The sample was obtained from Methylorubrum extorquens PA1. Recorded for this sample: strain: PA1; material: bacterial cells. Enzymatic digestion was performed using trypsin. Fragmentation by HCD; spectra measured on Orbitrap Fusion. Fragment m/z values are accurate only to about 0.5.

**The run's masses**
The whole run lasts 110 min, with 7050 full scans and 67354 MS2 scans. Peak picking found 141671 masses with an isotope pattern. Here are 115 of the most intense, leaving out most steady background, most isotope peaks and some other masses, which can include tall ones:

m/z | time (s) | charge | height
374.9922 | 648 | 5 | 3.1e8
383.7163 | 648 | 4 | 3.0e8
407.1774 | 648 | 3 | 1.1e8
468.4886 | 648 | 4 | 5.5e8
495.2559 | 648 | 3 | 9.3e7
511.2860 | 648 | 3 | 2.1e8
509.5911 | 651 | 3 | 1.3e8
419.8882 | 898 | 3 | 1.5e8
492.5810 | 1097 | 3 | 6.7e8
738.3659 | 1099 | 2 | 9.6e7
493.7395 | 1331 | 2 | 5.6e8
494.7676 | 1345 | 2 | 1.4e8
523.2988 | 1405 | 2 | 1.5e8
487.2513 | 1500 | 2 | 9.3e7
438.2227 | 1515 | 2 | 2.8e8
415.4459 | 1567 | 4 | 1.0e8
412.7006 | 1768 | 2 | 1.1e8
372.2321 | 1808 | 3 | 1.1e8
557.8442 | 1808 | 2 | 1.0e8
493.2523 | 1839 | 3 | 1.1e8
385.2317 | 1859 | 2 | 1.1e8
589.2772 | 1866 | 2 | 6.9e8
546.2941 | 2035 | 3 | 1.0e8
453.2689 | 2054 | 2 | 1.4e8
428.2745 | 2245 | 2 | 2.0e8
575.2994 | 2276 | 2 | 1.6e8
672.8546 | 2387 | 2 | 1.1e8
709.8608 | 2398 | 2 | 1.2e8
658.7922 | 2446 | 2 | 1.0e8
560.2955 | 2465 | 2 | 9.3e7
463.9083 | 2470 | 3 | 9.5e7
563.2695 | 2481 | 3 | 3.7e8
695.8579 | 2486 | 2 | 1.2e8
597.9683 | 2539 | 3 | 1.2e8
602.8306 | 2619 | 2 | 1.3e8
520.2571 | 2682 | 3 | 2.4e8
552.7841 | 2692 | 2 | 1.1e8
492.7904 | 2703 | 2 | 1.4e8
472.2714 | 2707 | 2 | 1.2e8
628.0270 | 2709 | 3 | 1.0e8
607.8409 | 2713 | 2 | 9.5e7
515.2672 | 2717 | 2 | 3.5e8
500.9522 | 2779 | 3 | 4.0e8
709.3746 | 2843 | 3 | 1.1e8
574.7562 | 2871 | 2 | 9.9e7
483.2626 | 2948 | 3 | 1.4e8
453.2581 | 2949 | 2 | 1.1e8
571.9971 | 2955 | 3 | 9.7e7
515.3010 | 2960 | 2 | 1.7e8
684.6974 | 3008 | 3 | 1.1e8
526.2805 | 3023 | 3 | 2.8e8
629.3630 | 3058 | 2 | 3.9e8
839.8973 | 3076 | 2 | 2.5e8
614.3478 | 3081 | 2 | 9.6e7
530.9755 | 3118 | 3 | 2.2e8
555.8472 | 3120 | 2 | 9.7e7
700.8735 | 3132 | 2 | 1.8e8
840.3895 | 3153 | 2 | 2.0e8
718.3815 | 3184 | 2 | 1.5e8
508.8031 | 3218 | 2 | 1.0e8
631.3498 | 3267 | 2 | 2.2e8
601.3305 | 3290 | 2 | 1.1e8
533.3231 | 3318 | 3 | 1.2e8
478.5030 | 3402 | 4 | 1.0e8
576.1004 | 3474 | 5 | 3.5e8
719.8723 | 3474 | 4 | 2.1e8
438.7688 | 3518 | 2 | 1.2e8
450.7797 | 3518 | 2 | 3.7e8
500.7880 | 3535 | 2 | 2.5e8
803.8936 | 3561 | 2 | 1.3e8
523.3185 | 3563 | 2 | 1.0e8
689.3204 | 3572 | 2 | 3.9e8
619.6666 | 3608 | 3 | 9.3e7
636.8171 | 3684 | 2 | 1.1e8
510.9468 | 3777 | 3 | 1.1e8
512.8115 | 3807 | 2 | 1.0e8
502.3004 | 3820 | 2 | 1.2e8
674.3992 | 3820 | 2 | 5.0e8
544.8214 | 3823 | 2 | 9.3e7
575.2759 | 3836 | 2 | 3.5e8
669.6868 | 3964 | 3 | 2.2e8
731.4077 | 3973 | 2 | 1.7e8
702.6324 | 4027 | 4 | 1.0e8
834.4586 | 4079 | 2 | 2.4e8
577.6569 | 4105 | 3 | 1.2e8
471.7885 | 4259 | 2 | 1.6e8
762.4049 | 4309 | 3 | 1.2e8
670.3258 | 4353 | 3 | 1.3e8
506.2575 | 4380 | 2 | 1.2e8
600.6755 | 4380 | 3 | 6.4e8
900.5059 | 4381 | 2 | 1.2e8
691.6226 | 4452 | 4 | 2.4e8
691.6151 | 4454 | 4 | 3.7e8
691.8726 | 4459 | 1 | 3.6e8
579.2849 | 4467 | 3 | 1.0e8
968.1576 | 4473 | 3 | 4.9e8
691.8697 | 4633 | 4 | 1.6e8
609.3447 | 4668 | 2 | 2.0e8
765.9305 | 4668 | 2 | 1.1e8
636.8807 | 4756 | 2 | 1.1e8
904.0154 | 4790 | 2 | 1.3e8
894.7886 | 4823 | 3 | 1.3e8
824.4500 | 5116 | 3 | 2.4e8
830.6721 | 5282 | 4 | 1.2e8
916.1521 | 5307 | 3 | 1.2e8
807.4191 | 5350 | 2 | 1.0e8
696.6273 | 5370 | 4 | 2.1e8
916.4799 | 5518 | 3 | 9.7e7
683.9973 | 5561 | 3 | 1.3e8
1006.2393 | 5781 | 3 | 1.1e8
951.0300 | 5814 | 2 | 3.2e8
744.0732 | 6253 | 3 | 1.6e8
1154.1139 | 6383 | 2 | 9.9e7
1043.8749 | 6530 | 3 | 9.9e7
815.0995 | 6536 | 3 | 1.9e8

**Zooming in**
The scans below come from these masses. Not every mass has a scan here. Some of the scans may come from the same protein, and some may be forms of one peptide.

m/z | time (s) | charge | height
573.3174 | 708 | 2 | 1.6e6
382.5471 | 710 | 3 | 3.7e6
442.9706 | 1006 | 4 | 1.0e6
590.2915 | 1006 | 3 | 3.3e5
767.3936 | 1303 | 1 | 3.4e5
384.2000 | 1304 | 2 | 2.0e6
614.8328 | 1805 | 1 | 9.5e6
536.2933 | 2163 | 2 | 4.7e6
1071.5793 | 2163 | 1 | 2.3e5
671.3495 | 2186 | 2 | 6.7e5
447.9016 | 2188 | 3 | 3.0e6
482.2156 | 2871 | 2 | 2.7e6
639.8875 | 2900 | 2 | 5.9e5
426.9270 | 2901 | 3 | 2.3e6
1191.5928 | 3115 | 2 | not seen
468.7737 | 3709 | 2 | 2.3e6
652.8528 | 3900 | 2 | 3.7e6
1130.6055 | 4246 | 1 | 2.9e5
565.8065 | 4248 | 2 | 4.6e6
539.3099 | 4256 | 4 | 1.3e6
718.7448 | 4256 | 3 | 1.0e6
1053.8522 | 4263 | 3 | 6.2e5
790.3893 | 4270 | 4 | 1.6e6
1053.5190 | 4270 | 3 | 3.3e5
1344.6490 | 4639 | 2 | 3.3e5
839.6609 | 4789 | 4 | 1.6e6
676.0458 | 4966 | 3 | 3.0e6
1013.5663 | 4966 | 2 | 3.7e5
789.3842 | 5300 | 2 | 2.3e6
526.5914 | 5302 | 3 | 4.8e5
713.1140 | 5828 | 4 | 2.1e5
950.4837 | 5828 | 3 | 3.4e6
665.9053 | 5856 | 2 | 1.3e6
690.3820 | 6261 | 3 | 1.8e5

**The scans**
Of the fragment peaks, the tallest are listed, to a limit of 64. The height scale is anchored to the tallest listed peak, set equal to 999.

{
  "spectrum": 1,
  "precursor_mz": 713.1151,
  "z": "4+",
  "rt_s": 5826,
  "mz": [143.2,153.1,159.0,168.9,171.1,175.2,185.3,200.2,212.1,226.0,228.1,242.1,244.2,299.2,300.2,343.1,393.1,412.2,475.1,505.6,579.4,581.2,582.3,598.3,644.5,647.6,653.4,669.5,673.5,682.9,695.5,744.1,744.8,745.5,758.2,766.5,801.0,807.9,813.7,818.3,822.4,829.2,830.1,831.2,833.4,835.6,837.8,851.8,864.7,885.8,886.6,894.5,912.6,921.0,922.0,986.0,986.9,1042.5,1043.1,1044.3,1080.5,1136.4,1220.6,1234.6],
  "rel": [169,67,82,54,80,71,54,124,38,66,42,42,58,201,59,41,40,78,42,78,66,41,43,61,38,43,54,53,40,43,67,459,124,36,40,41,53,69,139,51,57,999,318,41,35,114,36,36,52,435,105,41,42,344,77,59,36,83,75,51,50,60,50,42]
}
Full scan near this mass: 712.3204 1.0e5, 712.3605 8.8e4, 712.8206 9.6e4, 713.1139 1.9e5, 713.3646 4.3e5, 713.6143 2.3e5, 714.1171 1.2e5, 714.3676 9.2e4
Ion assignments: 143.2: a2 | 159.0: imm. W | 171.1: b2 | 175.2: y1 | 299.2: b3 | 393.1: y3 | 412.2: b4 | 579.4: y4 | 744.1: y11 2+ | 766.5: b7 | 813.7: y20 3+ | 829.2: y13 2+ | 835.6: y6 | 885.8: y14 2+ | 921.0: y15 2+ | 1042.5: y17 2+ | 1080.5: b10
Likeliest peptide: AVQLPAWNEALGLPRPWDQQWSMR, 99%
Source protein: Methylmalonyl-CoA mutase, large subunit (Mchl_0334, B7KYZ8, Methylorubrum extorquens)

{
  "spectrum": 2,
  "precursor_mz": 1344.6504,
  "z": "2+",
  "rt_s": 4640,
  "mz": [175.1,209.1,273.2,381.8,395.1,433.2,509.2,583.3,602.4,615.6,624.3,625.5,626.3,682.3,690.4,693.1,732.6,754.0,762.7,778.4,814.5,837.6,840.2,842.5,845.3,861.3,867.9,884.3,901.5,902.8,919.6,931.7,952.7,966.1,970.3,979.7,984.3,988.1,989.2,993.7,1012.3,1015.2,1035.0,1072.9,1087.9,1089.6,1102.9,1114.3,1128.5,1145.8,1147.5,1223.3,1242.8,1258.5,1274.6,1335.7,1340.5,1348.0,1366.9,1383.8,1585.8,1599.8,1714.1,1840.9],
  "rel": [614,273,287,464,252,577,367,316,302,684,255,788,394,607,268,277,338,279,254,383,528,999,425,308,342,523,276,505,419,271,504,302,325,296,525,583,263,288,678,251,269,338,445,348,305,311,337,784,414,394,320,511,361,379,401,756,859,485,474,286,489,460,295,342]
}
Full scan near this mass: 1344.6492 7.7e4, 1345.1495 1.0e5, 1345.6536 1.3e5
Ion assignments: 175.1: y1 | 625.5: y5 | 626.3: b7-NH3 | 837.6: y7 | 861.3: b9 | 952.7: y8 | 988.1: y17 2+ | 1089.6: b11 | 1335.7: prec-H2O 2+ | 1383.8: y12-H2O | 1599.8: y14
Likeliest peptide: GQTGLSVAFDLPTQTGYDPDHELAR, 90%
Source protein: Methylmalonyl-CoA mutase, large subunit (Mchl_0334, B7KYZ8, Methylorubrum extorquens)

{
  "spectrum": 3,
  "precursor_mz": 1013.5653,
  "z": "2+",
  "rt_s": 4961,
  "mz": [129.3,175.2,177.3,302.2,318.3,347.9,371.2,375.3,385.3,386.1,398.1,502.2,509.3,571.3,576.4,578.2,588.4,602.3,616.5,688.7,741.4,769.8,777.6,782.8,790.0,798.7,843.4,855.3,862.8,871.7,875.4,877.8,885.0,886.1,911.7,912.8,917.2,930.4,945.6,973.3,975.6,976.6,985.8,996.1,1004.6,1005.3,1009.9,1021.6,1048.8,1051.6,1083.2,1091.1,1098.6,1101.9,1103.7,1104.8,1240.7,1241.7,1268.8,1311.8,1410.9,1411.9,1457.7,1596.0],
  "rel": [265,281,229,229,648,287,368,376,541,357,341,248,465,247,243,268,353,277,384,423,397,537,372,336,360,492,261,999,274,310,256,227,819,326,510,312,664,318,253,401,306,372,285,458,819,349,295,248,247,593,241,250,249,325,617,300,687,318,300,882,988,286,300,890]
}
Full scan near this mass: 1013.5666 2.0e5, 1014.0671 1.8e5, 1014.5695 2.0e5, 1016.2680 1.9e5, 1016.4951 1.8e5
Ion assignments: 175.2: y1 | 177.3: a2 | 318.3: b3 | 385.3: y3 | 616.5: b7 | 688.7: y6 | 798.7: y16 2+ | 855.3: y17 2+ | 862.8: y8 | 911.7: y18 2+ | 975.6: y9 | 1004.6: prec-H2O 2+ | 1051.6: b11 | 1103.7: y10 | 1104.8: y10 isotope | 1240.7: y11 | 1241.7: y11 isotope | 1311.8: y12 | 1410.9: y13 | 1411.9: y13 isotope | 1596.0: y16
Likeliest peptide: GFILGGAVAHQLSSGFVPIR, 99%
Source protein: Adenine phosphoribosyltransferase (apt, A9W0A8, Methylorubrum extorquens)

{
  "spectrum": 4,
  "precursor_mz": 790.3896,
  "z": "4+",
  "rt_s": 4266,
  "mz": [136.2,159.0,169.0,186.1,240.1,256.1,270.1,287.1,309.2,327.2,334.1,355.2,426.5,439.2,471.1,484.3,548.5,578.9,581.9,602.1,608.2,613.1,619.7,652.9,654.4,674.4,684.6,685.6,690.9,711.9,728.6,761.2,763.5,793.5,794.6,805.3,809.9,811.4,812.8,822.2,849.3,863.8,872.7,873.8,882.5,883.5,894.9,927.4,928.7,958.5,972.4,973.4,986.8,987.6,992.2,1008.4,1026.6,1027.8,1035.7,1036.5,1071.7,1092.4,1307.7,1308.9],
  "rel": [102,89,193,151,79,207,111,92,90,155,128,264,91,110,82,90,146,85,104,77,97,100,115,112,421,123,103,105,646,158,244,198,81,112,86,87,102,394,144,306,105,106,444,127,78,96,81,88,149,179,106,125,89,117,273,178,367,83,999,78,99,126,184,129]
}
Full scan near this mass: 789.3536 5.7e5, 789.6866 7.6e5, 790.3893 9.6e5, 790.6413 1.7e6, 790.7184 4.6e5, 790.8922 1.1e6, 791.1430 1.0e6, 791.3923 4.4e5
Ion assignments: 136.2: imm. Y | 169.0: b2-NH3 | 186.1: b2 | 270.1: b3-NH3 | 287.1: b3 | 327.2: b4-NH3 | 439.2: b5-H2O | 548.5: y10 2+ or y15 3+ | 654.4: y12 2+ | 690.9: y19 3+ | 711.9: y13 2+ | 728.6: y20 3+ | 793.5: y14 2+ | 811.4: y8-H2O | 822.2: y15 2+ | 872.7: y16 2+ or y24 3+ | 958.5: y9 or b10-H2O | 986.8: y18 2+ | 1026.6: y19-H2O 2+ | 1035.7: y19 2+ | 1071.7: b11-H2O | 1307.7: y12 | 1308.9: y12 isotope
Likeliest peptide: GQTGLSVAFDLPTQTGYDPDHELARGEVGK, 90%
Source protein: Methylmalonyl-CoA mutase, large subunit (Mchl_0334, B7KYZ8, Methylorubrum extorquens)

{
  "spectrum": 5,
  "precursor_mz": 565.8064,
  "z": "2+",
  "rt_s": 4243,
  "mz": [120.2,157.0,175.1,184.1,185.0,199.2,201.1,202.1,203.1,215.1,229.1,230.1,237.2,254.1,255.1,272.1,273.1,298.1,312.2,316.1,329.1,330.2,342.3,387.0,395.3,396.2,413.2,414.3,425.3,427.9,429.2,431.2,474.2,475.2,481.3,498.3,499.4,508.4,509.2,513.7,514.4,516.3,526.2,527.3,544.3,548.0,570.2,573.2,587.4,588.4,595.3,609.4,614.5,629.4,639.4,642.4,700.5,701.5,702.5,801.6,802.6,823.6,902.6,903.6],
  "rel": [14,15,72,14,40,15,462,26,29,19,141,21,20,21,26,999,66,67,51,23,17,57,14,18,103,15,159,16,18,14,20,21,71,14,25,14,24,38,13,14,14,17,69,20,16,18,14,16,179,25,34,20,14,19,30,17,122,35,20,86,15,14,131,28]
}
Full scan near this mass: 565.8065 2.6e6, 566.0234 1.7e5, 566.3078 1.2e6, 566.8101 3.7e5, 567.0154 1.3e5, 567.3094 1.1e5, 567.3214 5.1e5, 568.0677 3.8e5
Ion assignments: 175.1: y1 | 201.1: a2 | 229.1: b2 | 254.1: y2-H2O | 255.1: y2-NH3 | 272.1: y2 | 312.2: b3-H2O | 330.2: b3 | 413.2: b4-H2O | 414.3: b4-H2O isotope | 431.2: b4 | 474.2: y4 | 475.2: y4 isotope | 508.4: y9 2+ | 526.2: b5-H2O | 527.3: b5-H2O isotope | 587.4: y5 | 588.4: y5 isotope | 639.4: b6-H2O | 700.5: y6 | 701.5: y6 isotope | 801.6: y7 | 802.6: y7 isotope | 902.6: y8 | 903.6: y8 isotope
Likeliest peptide: DITTLLSDPR, 99%
Source protein: Adenine phosphoribosyltransferase (apt, A9W0A8, Methylorubrum extorquens)

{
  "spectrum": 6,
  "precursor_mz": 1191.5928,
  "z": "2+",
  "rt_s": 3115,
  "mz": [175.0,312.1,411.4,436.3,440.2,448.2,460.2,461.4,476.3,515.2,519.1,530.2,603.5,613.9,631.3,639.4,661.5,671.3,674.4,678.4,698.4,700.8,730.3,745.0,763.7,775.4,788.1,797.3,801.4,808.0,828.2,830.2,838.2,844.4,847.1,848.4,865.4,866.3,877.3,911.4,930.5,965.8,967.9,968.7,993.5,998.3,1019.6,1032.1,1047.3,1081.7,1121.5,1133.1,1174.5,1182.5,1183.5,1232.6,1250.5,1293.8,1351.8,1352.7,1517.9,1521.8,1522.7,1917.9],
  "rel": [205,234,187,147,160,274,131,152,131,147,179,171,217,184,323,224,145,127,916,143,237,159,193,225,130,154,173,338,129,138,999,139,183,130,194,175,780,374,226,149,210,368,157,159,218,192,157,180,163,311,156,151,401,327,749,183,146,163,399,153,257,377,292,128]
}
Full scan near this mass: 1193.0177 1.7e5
Ion assignments: 175.0: y1 | 312.1: y2 | 411.4: y3 | 448.2: b4 | 530.2: b5-NH3 | 639.4: y5 | 661.5: b6 | 730.3: b7-H2O | 844.4: b8-NH3 | 848.4: y7-NH3 | 865.4: y7 | 866.3: y7 isotope | 967.9: y17 2+ | 993.5: y8 | 1032.1: y18 2+ | 1081.7: y19 2+ | 1121.5: y9 | 1182.5: prec-H2O 2+ | 1183.5: prec-NH3 2+ | 1232.6: y10-H2O | 1250.5: y10 | 1351.8: y11 | 1352.7: y11 isotope | 1517.9: b14 | 1521.8: y13 | 1522.7: y13 isotope | 1917.9: y17-NH3
Likeliest peptide: YGVQVNSLGLTEQQPENNVHR, 99%
Source protein: Methylmalonyl-CoA mutase, large subunit (Mchl_0334, B7KYZ8, Methylorubrum extorquens)

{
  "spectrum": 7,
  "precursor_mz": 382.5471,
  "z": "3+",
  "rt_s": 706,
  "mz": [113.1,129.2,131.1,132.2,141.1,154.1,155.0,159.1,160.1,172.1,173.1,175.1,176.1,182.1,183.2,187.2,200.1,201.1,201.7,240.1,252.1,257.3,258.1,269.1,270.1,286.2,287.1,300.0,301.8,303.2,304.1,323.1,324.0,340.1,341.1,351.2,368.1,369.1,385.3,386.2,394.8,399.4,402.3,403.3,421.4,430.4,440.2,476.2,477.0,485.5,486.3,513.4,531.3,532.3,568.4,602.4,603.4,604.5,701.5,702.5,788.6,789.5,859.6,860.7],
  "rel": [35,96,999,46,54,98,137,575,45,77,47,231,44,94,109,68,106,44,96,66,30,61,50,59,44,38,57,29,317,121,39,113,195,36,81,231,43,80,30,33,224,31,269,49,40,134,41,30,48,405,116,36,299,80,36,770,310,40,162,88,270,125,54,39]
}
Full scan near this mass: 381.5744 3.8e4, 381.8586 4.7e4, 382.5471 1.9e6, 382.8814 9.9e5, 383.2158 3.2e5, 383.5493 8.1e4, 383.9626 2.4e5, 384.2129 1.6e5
Ion assignments: 131.1: a2 | 141.1: b2-H2O | 159.1: b2 | 175.1: y1 | 201.7: y3 2+ or y5 3+ | 269.1: b3-H2O | 286.2: y2-NH3 | 287.1: b3 | 301.8: y5 2+ | 303.2: y2 | 341.1: b4-NH3 | 351.2: y6 2+ | 385.3: y3-NH3 | 394.8: y7 2+ | 402.3: y3 | 403.3: y3 isotope | 430.4: y8 2+ | 486.3: b10 2+ | 513.4: y4-H2O | 531.3: y4 | 532.3: y4 isotope | 602.4: y5 | 603.4: y5 isotope | 701.5: y6 | 702.5: y6 isotope | 788.6: y7 | 789.5: y7 isotope | 859.6: y8
Likeliest peptide: SAQASVAEVKR, 99%
Source protein: Methylmalonyl-CoA mutase, large subunit (Mchl_0334, B7KYZ8, Methylorubrum extorquens)

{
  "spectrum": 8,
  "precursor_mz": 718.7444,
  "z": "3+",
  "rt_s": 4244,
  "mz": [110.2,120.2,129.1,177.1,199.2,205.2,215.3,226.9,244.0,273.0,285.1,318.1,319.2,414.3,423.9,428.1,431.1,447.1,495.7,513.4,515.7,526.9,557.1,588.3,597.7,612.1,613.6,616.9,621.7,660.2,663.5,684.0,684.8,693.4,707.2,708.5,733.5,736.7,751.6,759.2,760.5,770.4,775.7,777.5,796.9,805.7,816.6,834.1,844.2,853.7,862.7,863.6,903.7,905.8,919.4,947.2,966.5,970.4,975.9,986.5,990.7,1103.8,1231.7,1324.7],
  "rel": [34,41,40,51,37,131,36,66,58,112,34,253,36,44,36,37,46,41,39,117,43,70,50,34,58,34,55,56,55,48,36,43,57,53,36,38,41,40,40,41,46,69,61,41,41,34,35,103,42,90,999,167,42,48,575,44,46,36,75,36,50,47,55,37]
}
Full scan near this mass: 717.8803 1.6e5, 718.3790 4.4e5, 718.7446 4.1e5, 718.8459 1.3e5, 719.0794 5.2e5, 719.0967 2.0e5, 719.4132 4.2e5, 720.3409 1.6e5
Against scan 3, the neutral mass is about 128.10 Da heavier. Shared peaks include scan 3's b3. Shifted by that mass: scan 3's y3 to 513.4 (y4 here), y6 to 816.6 (y7 here), y8 to 990.7 (y9 here), y9 to 1103.8 (y10 here), y10 to 1231.7 (y11 here).
Ion assignments: 110.2: imm. H | 120.2: imm. F | 129.1: y1-H2O | 177.1: a2 | 205.2: b2 | 318.1: b3 | 513.4: y4 | 805.7: y15 2+ | 816.6: y7 | 834.1: y16 2+ | 853.7: y17-H2O 2+ | 862.7: y17 2+ | 903.7: y8 | 919.4: y18 2+ | 990.7: y9 | 1103.8: y10 | 1231.7: y11
Likeliest peptide: GFILGGAVAHQLSSGFVPIRK, 99%
Source protein: Adenine phosphoribosyltransferase (apt, A9W0A8, Methylorubrum extorquens)

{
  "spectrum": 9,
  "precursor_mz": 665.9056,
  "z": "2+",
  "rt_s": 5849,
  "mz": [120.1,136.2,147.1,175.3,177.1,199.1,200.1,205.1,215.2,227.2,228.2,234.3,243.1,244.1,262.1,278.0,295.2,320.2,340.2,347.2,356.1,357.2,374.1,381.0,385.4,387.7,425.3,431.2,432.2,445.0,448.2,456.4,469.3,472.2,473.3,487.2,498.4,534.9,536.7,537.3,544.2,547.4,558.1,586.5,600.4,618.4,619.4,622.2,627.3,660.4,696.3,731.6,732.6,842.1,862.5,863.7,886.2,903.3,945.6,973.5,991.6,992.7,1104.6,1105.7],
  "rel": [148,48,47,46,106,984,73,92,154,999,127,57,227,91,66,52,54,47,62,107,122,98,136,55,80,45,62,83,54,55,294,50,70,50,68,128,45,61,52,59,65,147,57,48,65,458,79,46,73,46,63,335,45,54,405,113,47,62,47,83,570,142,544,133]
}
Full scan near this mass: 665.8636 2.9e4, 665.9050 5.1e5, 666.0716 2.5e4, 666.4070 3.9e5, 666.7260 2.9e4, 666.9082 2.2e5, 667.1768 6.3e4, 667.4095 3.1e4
Ion assignments: 147.1: y1 | 199.1: a2 | 227.2: b2 | 234.3: y2 | 340.2: b3 | 347.2: y3 | 431.2: y4-NH3 | 448.2: y4 | 469.3: b4 | 547.4: y5 | 618.4: y6 | 619.4: y6 isotope | 731.6: y7 | 732.6: y7 isotope | 862.5: y8 | 863.7: y8 isotope | 973.5: y9-H2O | 991.6: y9 | 992.7: y9 isotope | 1104.6: y10 | 1105.7: y10 isotope
Likeliest peptide: ILIEMLAVTLSK, 99%
Source protein: Methylmalonyl-CoA mutase, large subunit (Mchl_0334, B7KYZ8, Methylorubrum extorquens)

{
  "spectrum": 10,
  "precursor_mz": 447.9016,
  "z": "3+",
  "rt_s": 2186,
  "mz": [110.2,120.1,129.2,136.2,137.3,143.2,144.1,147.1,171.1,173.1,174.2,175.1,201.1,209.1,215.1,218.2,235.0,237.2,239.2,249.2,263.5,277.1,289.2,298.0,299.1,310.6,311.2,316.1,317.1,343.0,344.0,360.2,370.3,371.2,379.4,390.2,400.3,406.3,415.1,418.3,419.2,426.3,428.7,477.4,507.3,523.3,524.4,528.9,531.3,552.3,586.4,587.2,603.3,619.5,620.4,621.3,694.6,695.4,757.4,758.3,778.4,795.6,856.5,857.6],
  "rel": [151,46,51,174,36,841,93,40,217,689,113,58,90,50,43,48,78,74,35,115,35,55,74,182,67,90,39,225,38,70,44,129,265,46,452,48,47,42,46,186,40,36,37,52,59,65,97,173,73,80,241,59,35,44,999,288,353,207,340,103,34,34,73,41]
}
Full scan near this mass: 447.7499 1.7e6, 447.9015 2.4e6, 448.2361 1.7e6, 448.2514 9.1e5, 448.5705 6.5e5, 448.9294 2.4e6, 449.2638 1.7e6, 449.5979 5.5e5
Ion assignments: 110.2: imm. H | 136.2: imm. Y | 143.2: a2 | 171.1: b2 | 215.1: y2-NH3 | 289.2: y3 | 310.6: y6 2+ | 360.2: y4 | 379.4: y7 2+ | 523.3: y5 | 528.9: y10 2+ | 586.4: y11 2+ | 620.4: y6 | 621.3: y6 isotope | 757.4: y7 | 758.3: y7 isotope | 856.5: y8 | 857.6: y8 isotope
Likeliest peptide: AVDSLVHPYAGGR, 99%
Source protein: Adenine phosphoribosyltransferase (apt, A9W0A8, Methylorubrum extorquens)

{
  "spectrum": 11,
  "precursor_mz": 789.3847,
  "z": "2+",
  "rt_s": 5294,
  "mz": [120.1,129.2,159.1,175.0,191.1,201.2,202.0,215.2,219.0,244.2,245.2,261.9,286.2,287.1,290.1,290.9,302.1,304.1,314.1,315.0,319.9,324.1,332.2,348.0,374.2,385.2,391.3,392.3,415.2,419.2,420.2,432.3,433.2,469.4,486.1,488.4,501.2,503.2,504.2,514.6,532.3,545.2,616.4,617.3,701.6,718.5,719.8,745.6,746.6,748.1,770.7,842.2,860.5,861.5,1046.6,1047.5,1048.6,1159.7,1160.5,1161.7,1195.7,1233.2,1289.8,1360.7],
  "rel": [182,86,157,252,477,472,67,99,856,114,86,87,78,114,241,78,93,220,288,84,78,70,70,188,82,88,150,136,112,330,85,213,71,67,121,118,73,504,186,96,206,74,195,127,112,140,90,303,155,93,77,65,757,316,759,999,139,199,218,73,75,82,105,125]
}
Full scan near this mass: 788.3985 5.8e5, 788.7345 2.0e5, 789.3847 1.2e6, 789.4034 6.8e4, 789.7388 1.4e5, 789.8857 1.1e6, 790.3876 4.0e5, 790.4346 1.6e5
Ion assignments: 120.1: imm. F | 159.1: imm. W | 175.0: y1 | 191.1: a2 | 201.2: b2-H2O | 219.0: b2 | 261.9: a3 | 286.2: y2-H2O | 287.1: y2-NH3 | 290.1: b3 | 304.1: y2 | 391.3: a4 | 415.2: y3-NH3 | 419.2: b4 | 420.2: b4 isotope | 432.3: y3 | 433.2: y3 isotope | 486.1: y4-NH3 | 503.2: y4 | 532.3: b5 | 616.4: y5 | 718.5: b6 | 745.6: y6 | 746.6: y6 isotope | 842.2: y7-H2O | 860.5: y7 | 861.5: y7 isotope | 1046.6: y8 | 1159.7: y9
Likeliest peptide: AFAELWDEIAQER, 99%
Source protein: Methylmalonyl-CoA mutase, large subunit (Mchl_0334, B7KYZ8, Methylorubrum extorquens)

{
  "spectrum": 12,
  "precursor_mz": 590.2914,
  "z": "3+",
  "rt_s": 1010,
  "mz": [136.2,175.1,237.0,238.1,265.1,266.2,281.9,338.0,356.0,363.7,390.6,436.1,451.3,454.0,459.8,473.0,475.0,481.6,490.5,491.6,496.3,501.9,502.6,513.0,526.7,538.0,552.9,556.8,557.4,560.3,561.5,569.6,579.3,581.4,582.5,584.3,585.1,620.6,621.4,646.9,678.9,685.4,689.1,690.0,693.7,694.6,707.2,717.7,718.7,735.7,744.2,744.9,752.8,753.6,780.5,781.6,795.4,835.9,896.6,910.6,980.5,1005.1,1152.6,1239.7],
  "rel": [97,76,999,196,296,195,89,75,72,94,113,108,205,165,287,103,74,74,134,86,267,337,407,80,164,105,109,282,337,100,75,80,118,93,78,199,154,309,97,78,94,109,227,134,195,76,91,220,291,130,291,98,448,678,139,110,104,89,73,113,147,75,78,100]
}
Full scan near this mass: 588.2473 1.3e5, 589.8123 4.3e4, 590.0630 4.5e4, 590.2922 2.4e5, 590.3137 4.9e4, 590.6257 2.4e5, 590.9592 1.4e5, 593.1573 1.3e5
Ion assignments: 136.2: imm. Y | 175.1: y1 | 237.0: a2 | 265.1: b2 | 451.3: y3 | 459.8: y12 3+ | 502.6: y14 3+ | 556.8: y15 3+ | 579.3: y4 | 584.3: prec-H2O 3+ | 620.6: y11 2+ | 689.1: y12 2+ | 717.7: y13 2+ | 752.8: y14 2+ | 780.5: y6 | 980.5: y8 | 1152.6: y10 | 1239.7: y11
Likeliest peptide: TYAGHSTAAESNKLYR, 99%
Source protein: Methylmalonyl-CoA mutase, large subunit (Mchl_0334, B7KYZ8, Methylorubrum extorquens)

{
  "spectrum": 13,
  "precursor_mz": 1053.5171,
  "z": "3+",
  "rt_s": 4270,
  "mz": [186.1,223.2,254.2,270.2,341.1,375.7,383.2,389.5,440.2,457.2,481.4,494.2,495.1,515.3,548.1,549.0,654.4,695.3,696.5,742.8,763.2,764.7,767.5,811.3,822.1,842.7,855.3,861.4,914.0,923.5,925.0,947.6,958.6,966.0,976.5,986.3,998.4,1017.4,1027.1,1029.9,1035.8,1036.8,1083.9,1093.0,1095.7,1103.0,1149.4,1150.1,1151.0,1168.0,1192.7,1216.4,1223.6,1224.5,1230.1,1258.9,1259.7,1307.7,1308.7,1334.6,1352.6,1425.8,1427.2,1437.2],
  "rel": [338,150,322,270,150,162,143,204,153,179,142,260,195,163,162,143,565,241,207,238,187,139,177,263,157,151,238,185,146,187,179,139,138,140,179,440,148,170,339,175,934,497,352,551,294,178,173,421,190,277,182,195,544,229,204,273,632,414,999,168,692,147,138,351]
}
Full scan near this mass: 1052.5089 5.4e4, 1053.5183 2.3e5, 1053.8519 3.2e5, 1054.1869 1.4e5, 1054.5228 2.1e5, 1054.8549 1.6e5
Same neutral mass as scan 4, at another charge and at about the same time. Recurring here: that scan's b2, y12, y12 2+, y15 2+ and y19 2+.
Ion assignments: 186.1: b2 | 270.2: b3-NH3 | 440.2: b5-NH3 | 457.2: b5 | 654.4: y12 2+ | 822.1: y15 2+ | 861.4: b9 | 958.6: y9 | 966.0: b19-H2O 2+ | 976.5: b10 | 1035.8: y19 2+ | 1095.7: y10 | 1149.4: y21 2+ | 1192.7: y11-H2O | 1223.6: y22 2+ | 1258.9: y23 2+ | 1307.7: y12
Likeliest peptide: GQTGLSVAFDLPTQTGYDPDHELARGEVGK, 90%
Source protein: Methylmalonyl-CoA mutase, large subunit (Mchl_0334, B7KYZ8, Methylorubrum extorquens)

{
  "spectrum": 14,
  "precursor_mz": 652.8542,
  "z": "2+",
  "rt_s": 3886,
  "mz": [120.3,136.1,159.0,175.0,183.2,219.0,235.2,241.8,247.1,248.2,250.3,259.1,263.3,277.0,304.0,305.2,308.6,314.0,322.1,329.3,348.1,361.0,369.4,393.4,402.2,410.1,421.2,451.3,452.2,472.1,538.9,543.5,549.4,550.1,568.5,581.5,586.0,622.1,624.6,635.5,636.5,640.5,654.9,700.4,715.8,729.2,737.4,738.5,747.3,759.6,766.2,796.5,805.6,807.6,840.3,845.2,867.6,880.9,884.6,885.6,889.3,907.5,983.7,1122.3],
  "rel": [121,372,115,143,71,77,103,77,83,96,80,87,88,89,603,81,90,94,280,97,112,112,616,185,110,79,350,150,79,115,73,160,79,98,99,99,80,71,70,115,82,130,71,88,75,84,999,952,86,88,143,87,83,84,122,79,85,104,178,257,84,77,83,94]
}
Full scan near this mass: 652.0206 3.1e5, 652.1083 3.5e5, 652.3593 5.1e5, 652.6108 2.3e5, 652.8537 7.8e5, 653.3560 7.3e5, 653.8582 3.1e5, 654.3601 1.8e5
Ion assignments: 120.3: imm. F | 136.1: imm. Y | 159.0: b2 | 175.0: y1 | 304.0: b3-H2O | 322.1: b3 | 369.4: y7 2+ | 421.2: b4 | 472.1: y4 | 543.5: y5 | 624.6: y11 2+ | 640.5: y6 | 737.4: y7 | 884.6: y8 | 983.7: y9
Likeliest peptide: GTYVFPPAPSLR, 99%
Source protein: Methylmalonyl-CoA mutase, large subunit (Mchl_0334, B7KYZ8, Methylorubrum extorquens)

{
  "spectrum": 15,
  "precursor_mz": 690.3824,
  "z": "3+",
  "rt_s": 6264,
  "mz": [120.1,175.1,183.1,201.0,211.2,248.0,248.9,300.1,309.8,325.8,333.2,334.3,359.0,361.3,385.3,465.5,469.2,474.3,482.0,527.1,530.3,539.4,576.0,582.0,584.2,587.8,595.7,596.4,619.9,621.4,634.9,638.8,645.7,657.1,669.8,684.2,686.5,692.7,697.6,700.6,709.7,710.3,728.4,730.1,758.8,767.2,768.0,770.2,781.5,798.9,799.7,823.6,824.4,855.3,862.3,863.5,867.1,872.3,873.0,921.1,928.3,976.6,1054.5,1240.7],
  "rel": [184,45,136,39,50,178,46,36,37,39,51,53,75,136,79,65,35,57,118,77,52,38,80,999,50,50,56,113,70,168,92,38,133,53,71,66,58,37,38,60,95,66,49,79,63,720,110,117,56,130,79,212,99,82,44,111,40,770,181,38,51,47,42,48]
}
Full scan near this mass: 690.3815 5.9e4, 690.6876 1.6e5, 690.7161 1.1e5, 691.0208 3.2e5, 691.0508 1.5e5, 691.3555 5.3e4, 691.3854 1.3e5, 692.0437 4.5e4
Compared with scan 3, this peptide measures about 43.01 Da heavier. Shared peaks include that scan's y1, y3, y11, y16 2+ and y17 2+. Moved by the same mass: scan 3's b3 to 361.3.
Ion assignments: 120.1: imm. F | 175.1: y1 | 248.0: b2 | 333.2: a3 | 361.3: b3 | 385.3: y3 | 474.3: b4 | 770.2: y15 2+ | 798.9: y16 2+ | 855.3: y17 2+ | 1240.7: y11
Likeliest peptide: [+43.0058]-GFILGGAVAHQLSSGFVPIR, 90%
Source protein: Adenine phosphoribosyltransferase (apt, A9W0A8, Methylorubrum extorquens)

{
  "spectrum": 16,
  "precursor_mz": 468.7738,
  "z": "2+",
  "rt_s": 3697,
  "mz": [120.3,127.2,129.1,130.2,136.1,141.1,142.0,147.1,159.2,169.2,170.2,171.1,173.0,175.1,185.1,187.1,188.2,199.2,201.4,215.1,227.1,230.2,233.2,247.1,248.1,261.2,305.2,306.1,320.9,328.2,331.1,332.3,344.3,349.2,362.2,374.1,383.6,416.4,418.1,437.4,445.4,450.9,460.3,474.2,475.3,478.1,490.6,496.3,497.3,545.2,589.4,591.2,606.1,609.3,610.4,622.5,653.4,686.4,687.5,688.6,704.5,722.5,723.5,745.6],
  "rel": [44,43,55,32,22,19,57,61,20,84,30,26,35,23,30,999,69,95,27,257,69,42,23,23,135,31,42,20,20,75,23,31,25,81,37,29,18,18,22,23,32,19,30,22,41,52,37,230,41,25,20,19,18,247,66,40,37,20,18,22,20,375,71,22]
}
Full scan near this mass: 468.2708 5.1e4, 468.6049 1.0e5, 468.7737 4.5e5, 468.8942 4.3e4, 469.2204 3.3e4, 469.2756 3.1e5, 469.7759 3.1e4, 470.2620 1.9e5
Ion assignments: 129.1: y1-H2O | 147.1: y1 | 187.1: a2 | 215.1: b2 | 230.2: y2-H2O | 248.1: y2 | 328.2: b3 | 349.2: y3 | 496.3: y4 | 497.3: y4 isotope | 609.3: y5 | 610.4: y5 isotope | 704.5: y6-H2O | 722.5: y6 | 723.5: y6 isotope
Likeliest peptide: DVILFTTK, 99%
Source protein: Methylmalonyl-CoA mutase, large subunit (Mchl_0334, B7KYZ8, Methylorubrum extorquens)

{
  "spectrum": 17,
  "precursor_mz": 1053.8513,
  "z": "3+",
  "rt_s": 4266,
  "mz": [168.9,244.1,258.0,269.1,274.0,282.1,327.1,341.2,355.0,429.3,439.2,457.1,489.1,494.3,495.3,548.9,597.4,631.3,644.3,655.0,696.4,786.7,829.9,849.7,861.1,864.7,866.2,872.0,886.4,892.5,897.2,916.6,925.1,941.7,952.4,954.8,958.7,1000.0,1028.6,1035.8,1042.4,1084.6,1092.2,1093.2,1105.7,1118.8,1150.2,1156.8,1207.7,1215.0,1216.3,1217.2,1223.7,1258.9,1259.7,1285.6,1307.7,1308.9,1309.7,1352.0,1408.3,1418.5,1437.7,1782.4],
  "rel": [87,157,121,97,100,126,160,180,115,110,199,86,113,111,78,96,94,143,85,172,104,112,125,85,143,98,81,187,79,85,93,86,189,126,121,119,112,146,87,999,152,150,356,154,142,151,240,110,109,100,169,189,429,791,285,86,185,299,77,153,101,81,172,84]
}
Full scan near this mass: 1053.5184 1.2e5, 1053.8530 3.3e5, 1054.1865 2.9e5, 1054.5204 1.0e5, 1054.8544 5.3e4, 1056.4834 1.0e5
Ion assignments: 269.1: b3-H2O | 327.1: b4-NH3 | 429.3: a5 | 439.2: b5-H2O | 457.1: b5 | 489.1: y5 | 696.4: b8-H2O | 958.7: y9 or y27 3+ | 1035.8: y19 2+ | 1092.2: y20 2+ | 1150.2: y21 2+ | 1223.7: y22 2+ | 1258.9: y23 2+ | 1307.7: y12 | 1308.9: y24 2+ | 1352.0: y25 2+ | 1437.7: y27 2+
Likeliest peptide: GQTGLSVAFDLPTQ[+0.9840]TGYDPDHELARGEVGK, 50% or GQTGLSVAFDLPTQTGYDPDHELARGEVGK at M+1, 20% or something unlisted, 30%
The 1 Da shift has two readings: isotope or deamidation.
Source protein: Methylmalonyl-CoA mutase, large subunit (Mchl_0334, B7KYZ8, Methylorubrum extorquens), if the peptide is right

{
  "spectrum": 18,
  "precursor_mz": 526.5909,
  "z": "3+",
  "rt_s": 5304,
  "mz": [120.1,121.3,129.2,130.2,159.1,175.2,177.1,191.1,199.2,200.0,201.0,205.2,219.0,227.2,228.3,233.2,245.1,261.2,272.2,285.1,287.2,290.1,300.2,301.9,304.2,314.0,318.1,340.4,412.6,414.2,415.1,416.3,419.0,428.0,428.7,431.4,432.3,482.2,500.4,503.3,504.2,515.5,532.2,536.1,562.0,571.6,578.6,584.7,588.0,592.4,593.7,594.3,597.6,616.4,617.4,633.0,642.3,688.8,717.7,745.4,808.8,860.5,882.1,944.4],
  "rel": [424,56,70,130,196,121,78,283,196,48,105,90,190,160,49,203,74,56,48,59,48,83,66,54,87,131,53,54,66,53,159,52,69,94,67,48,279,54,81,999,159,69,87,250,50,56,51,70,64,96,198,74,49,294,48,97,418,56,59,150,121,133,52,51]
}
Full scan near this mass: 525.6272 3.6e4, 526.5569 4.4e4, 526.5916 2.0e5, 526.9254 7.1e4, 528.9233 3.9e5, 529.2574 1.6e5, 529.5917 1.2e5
Same neutral mass as scan 11, at another charge and at about the same time. Shared peaks include scan 11's b3, b5, y1, y2, y3, y4, y5 and y7.
Ion assignments: 120.1: imm. F | 159.1: imm. W | 175.2: y1 | 191.1: a2 | 219.0: b2 | 272.2: b3-H2O | 287.2: y2-NH3 | 290.1: b3 | 304.2: y2 | 414.2: y3-H2O | 432.3: y3 | 503.3: y4 | 504.2: y4 isotope | 532.2: b5 | 616.4: y5 | 617.4: y5 isotope | 860.5: y7 | 944.4: b8-H2O
Likeliest peptide: AFAELWDEIAQER, 99%
Source protein: Methylmalonyl-CoA mutase, large subunit (Mchl_0334, B7KYZ8, Methylorubrum extorquens)

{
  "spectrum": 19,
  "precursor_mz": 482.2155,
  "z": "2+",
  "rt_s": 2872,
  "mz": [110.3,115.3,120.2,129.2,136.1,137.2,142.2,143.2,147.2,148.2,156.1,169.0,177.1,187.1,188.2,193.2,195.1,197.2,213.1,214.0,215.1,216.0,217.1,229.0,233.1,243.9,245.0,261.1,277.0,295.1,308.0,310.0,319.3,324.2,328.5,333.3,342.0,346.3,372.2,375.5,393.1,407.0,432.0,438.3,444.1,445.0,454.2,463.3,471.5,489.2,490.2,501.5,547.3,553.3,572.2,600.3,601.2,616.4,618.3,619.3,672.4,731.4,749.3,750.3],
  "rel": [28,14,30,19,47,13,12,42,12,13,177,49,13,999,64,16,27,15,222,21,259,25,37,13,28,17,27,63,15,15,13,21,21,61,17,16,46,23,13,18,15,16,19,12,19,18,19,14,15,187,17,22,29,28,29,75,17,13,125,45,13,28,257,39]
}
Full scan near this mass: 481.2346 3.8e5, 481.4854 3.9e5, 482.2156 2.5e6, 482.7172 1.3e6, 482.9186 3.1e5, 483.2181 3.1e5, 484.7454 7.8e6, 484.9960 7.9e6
Ion assignments: 120.2: imm. F | 156.1: y1 | 187.1: a2 | 195.1: y2-H2O | 213.1: y2 | 215.1: b2 | 324.2: y3-H2O | 342.0: y3 | 346.3: b3 | 489.2: y4 | 490.2: y4 isotope | 600.3: y5-H2O | 601.2: y5-H2O isotope | 618.3: y5 | 619.3: y5 isotope | 731.4: y6-H2O | 749.3: y6 | 750.3: y6 isotope
Likeliest peptide: TLMEFEGH, 99%
Source protein: Adenine phosphoribosyltransferase (apt, A9W0A8, Methylorubrum extorquens)

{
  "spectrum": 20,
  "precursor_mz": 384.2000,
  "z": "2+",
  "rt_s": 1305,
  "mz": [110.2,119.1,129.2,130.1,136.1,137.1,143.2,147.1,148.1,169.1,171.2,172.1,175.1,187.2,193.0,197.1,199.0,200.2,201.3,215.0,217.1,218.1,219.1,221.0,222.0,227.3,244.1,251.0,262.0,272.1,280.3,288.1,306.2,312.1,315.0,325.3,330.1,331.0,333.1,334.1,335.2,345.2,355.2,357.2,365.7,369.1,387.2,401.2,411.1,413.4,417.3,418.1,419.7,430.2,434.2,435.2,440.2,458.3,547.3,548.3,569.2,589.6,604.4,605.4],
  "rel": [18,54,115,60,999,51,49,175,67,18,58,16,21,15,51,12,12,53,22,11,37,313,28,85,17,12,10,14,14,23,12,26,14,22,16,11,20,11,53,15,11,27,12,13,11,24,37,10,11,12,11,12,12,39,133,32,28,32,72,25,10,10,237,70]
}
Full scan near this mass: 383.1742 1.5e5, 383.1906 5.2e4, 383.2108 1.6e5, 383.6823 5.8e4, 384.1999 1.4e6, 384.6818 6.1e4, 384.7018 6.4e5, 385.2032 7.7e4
Ion assignments: 129.2: y1-H2O | 147.1: y1 | 193.0: a2 | 200.2: y2-H2O | 218.1: y2 | 221.0: b2 | 333.1: y3 | 434.2: y4 | 435.2: b4 | 547.3: y5 | 548.3: y5 isotope | 604.4: y6 | 605.4: y6 isotope
Likeliest peptide: YGITDAK, 99%
Source protein: Methylmalonyl-CoA mutase, large subunit (Mchl_0334, B7KYZ8, Methylorubrum extorquens)

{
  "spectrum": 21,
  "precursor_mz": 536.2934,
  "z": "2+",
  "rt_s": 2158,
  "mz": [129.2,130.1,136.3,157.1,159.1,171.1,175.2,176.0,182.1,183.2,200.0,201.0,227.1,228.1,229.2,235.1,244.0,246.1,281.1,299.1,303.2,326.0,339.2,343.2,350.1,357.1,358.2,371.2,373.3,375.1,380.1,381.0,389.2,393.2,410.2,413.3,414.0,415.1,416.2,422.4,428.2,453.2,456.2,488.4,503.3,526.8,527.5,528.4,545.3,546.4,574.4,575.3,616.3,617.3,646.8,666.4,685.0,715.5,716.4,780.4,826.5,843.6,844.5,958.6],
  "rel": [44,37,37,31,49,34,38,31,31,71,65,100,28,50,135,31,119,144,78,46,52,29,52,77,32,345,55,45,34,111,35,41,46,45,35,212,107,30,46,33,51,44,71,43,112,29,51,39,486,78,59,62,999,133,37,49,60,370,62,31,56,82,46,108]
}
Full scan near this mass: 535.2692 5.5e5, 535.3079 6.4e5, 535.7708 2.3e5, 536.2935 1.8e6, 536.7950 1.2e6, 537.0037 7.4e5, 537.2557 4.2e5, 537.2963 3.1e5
Ion assignments: 157.1: y1-H2O | 175.2: y1 | 201.0: a2 | 228.1: y2-H2O | 229.2: b2 | 246.1: y2 | 339.2: b3-H2O | 357.1: b3 | 375.1: y3 | 413.3: y8-H2O 2+ | 428.2: a4 | 456.2: b4 | 488.4: y4 | 545.3: y5 | 546.4: y5 isotope | 616.3: y6 | 617.3: y6 isotope | 715.5: y7 | 716.4: y7 isotope | 843.6: y8 | 844.5: y8 isotope | 958.6: y9
Likeliest peptide: IDQVAGIEAR, 99%
Source protein: Adenine phosphoribosyltransferase (apt, A9W0A8, Methylorubrum extorquens)

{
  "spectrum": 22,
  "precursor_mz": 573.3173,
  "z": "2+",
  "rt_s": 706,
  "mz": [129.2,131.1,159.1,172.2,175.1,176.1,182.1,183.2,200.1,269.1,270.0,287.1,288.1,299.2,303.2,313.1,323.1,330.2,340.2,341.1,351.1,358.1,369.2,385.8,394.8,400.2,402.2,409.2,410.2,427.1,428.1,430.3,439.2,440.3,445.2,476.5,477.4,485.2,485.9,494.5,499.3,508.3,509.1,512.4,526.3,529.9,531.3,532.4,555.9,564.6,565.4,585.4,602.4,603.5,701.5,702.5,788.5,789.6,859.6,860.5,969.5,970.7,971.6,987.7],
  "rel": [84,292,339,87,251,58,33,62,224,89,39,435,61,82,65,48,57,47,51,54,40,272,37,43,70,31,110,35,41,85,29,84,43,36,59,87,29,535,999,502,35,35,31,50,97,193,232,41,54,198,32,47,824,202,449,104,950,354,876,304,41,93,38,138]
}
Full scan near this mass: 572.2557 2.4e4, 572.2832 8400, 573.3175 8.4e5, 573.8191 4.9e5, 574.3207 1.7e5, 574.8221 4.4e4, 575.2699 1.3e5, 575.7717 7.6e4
The same neutral mass as scan 7, at another charge and at about the same time. Recurring here: that scan's y3, y4, y5, y6, y7, y7 2+, y8 and y8 2+.
Ion assignments: 131.1: a2 | 159.1: b2 | 175.1: y1 | 269.1: b3-H2O | 287.1: b3 | 303.2: y2 | 330.2: a4 | 340.2: b4-H2O | 341.1: b4-NH3 | 358.1: b4 | 394.8: y7 2+ | 402.2: y3 | 427.1: b5-H2O | 430.3: y8 2+ | 445.2: b5 | 494.5: y9 2+ | 526.3: b6-H2O | 529.9: y10 2+ | 531.3: y4 | 532.4: y4 isotope | 564.6: prec-H2O 2+ | 585.4: y5-NH3 | 602.4: y5 | 603.5: y5 isotope | 701.5: y6 | 702.5: y6 isotope | 788.5: y7 | 789.6: y7 isotope | 859.6: y8 | 860.5: y8 isotope | 969.5: y9-H2O | 987.7: y9
Likeliest peptide: SAQASVAEVKR, 99%
Source protein: Methylmalonyl-CoA mutase, large subunit (Mchl_0334, B7KYZ8, Methylorubrum extorquens)

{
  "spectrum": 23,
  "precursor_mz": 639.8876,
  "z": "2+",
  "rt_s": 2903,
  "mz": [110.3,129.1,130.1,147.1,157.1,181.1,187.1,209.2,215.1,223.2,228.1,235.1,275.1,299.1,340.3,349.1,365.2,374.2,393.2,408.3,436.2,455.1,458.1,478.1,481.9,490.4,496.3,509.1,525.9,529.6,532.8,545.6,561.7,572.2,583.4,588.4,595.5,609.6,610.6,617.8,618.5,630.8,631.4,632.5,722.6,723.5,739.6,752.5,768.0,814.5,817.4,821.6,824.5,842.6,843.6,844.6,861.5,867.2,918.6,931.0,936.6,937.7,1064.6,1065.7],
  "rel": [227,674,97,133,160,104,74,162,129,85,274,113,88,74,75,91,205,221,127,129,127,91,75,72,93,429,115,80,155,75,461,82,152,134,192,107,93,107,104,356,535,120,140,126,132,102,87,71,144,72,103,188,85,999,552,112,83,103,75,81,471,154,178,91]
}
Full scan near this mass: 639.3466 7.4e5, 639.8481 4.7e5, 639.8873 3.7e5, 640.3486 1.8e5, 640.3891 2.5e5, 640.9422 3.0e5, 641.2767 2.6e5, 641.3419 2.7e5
Against scan 16, this peptide measures about 342.23 Da heavier. Recurring here: scan 16's y1, y3, y4, y5 and y6.
Ion assignments: 129.1: y1-H2O | 147.1: y1 | 187.1: a2 | 215.1: b2 | 349.1: y3 | 458.1: b4 | 496.3: y4 | 532.8: y9 2+ | 583.4: y10 2+ | 609.6: y5 | 722.6: y6 | 821.6: y7 | 918.6: y8-H2O | 936.6: y8 | 937.7: y8 isotope | 1064.6: y9 | 1065.7: y9 isotope
Likeliest peptide: LTKDVILFTTK, 99%
Source protein: Methylmalonyl-CoA mutase, large subunit (Mchl_0334, B7KYZ8, Methylorubrum extorquens)

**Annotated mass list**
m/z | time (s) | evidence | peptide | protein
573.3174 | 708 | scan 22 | SAQASVAEVKR | Methylmalonyl-CoA mutase, large subunit (B7KYZ8)
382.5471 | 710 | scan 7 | SAQASVAEVKR | Methylmalonyl-CoA mutase, large subunit (B7KYZ8)
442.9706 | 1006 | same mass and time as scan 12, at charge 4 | TYAGHSTAAESNKLYR | Methylmalonyl-CoA mutase, large subunit (B7KYZ8)
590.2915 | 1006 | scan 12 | TYAGHSTAAESNKLYR | Methylmalonyl-CoA mutase, large subunit (B7KYZ8)
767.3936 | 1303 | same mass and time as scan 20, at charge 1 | YGITDAK | Methylmalonyl-CoA mutase, large subunit (B7KYZ8)
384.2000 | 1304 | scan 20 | YGITDAK | Methylmalonyl-CoA mutase, large subunit (B7KYZ8)
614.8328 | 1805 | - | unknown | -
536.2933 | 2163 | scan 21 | IDQVAGIEAR | apt
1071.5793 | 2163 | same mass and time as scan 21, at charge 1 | IDQVAGIEAR | apt
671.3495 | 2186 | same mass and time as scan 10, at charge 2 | AVDSLVHPYAGGR | apt
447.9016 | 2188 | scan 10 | AVDSLVHPYAGGR | apt
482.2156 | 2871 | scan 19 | TLMEFEGH | apt
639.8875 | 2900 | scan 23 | LTKDVILFTTK | Methylmalonyl-CoA mutase, large subunit (B7KYZ8)
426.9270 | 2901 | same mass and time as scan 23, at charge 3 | LTKDVILFTTK | Methylmalonyl-CoA mutase, large subunit (B7KYZ8)
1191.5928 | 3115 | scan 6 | YGVQVNSLGLTEQQPENNVHR | Methylmalonyl-CoA mutase, large subunit (B7KYZ8)
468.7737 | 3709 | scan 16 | DVILFTTK | Methylmalonyl-CoA mutase, large subunit (B7KYZ8)
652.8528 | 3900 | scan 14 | GTYVFPPAPSLR | Methylmalonyl-CoA mutase, large subunit (B7KYZ8)
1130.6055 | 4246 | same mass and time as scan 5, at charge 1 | DITTLLSDPR | apt
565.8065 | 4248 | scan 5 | DITTLLSDPR | apt
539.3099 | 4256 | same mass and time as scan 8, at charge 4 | GFILGGAVAHQLSSGFVPIRK | apt
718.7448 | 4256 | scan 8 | GFILGGAVAHQLSSGFVPIRK | apt
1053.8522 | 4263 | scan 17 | GQTGLSVAFDLPTQ[+0.9840]TGYDPDHELARGEVGK (only a guess) | Methylmalonyl-CoA mutase, large subunit (B7KYZ8), if the peptide is right
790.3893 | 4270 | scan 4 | GQTGLSVAFDLPTQTGYDPDHELARGEVGK | Methylmalonyl-CoA mutase, large subunit (B7KYZ8)
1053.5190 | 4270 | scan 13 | GQTGLSVAFDLPTQTGYDPDHELARGEVGK | Methylmalonyl-CoA mutase, large subunit (B7KYZ8)
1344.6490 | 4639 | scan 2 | GQTGLSVAFDLPTQTGYDPDHELAR | Methylmalonyl-CoA mutase, large subunit (B7KYZ8)
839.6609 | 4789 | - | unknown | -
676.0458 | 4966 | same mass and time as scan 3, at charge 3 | GFILGGAVAHQLSSGFVPIR | apt
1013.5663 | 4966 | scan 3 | GFILGGAVAHQLSSGFVPIR | apt
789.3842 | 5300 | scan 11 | AFAELWDEIAQER | Methylmalonyl-CoA mutase, large subunit (B7KYZ8)
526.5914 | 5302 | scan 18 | AFAELWDEIAQER | Methylmalonyl-CoA mutase, large subunit (B7KYZ8)
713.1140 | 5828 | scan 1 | AVQLPAWNEALGLPRPWDQQWSMR | Methylmalonyl-CoA mutase, large subunit (B7KYZ8)
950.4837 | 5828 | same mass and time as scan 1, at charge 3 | AVQLPAWNEALGLPRPWDQQWSMR | Methylmalonyl-CoA mutase, large subunit (B7KYZ8)
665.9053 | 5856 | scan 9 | ILIEMLAVTLSK | Methylmalonyl-CoA mutase, large subunit (B7KYZ8)
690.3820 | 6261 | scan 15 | [+43.0058]-GFILGGAVAHQLSSGFVPIR | apt

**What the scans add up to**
- Scans 1, 2, 4, 6, 7, 9, 11, 12, 13, 14, 16, 18, 20, 22 and 23: 12 peptides of Methylmalonyl-CoA mutase, large subunit (Mchl_0334, B7KYZ8, Methylorubrum extorquens). These scans cover residues 2-12, 20-35, 41-70, 140-162, 239-258, 264-296 and 302-325 of its 688 residues. Scan 17 may belong here too.
- Scans 3, 5, 8, 10, 15, 19 and 21: 6 peptides of Adenine phosphoribosyltransferase (apt, A9W0A8, Methylorubrum extorquens). These scans cover residues 28-37, 42-85 and 174-181 of its 181 residues.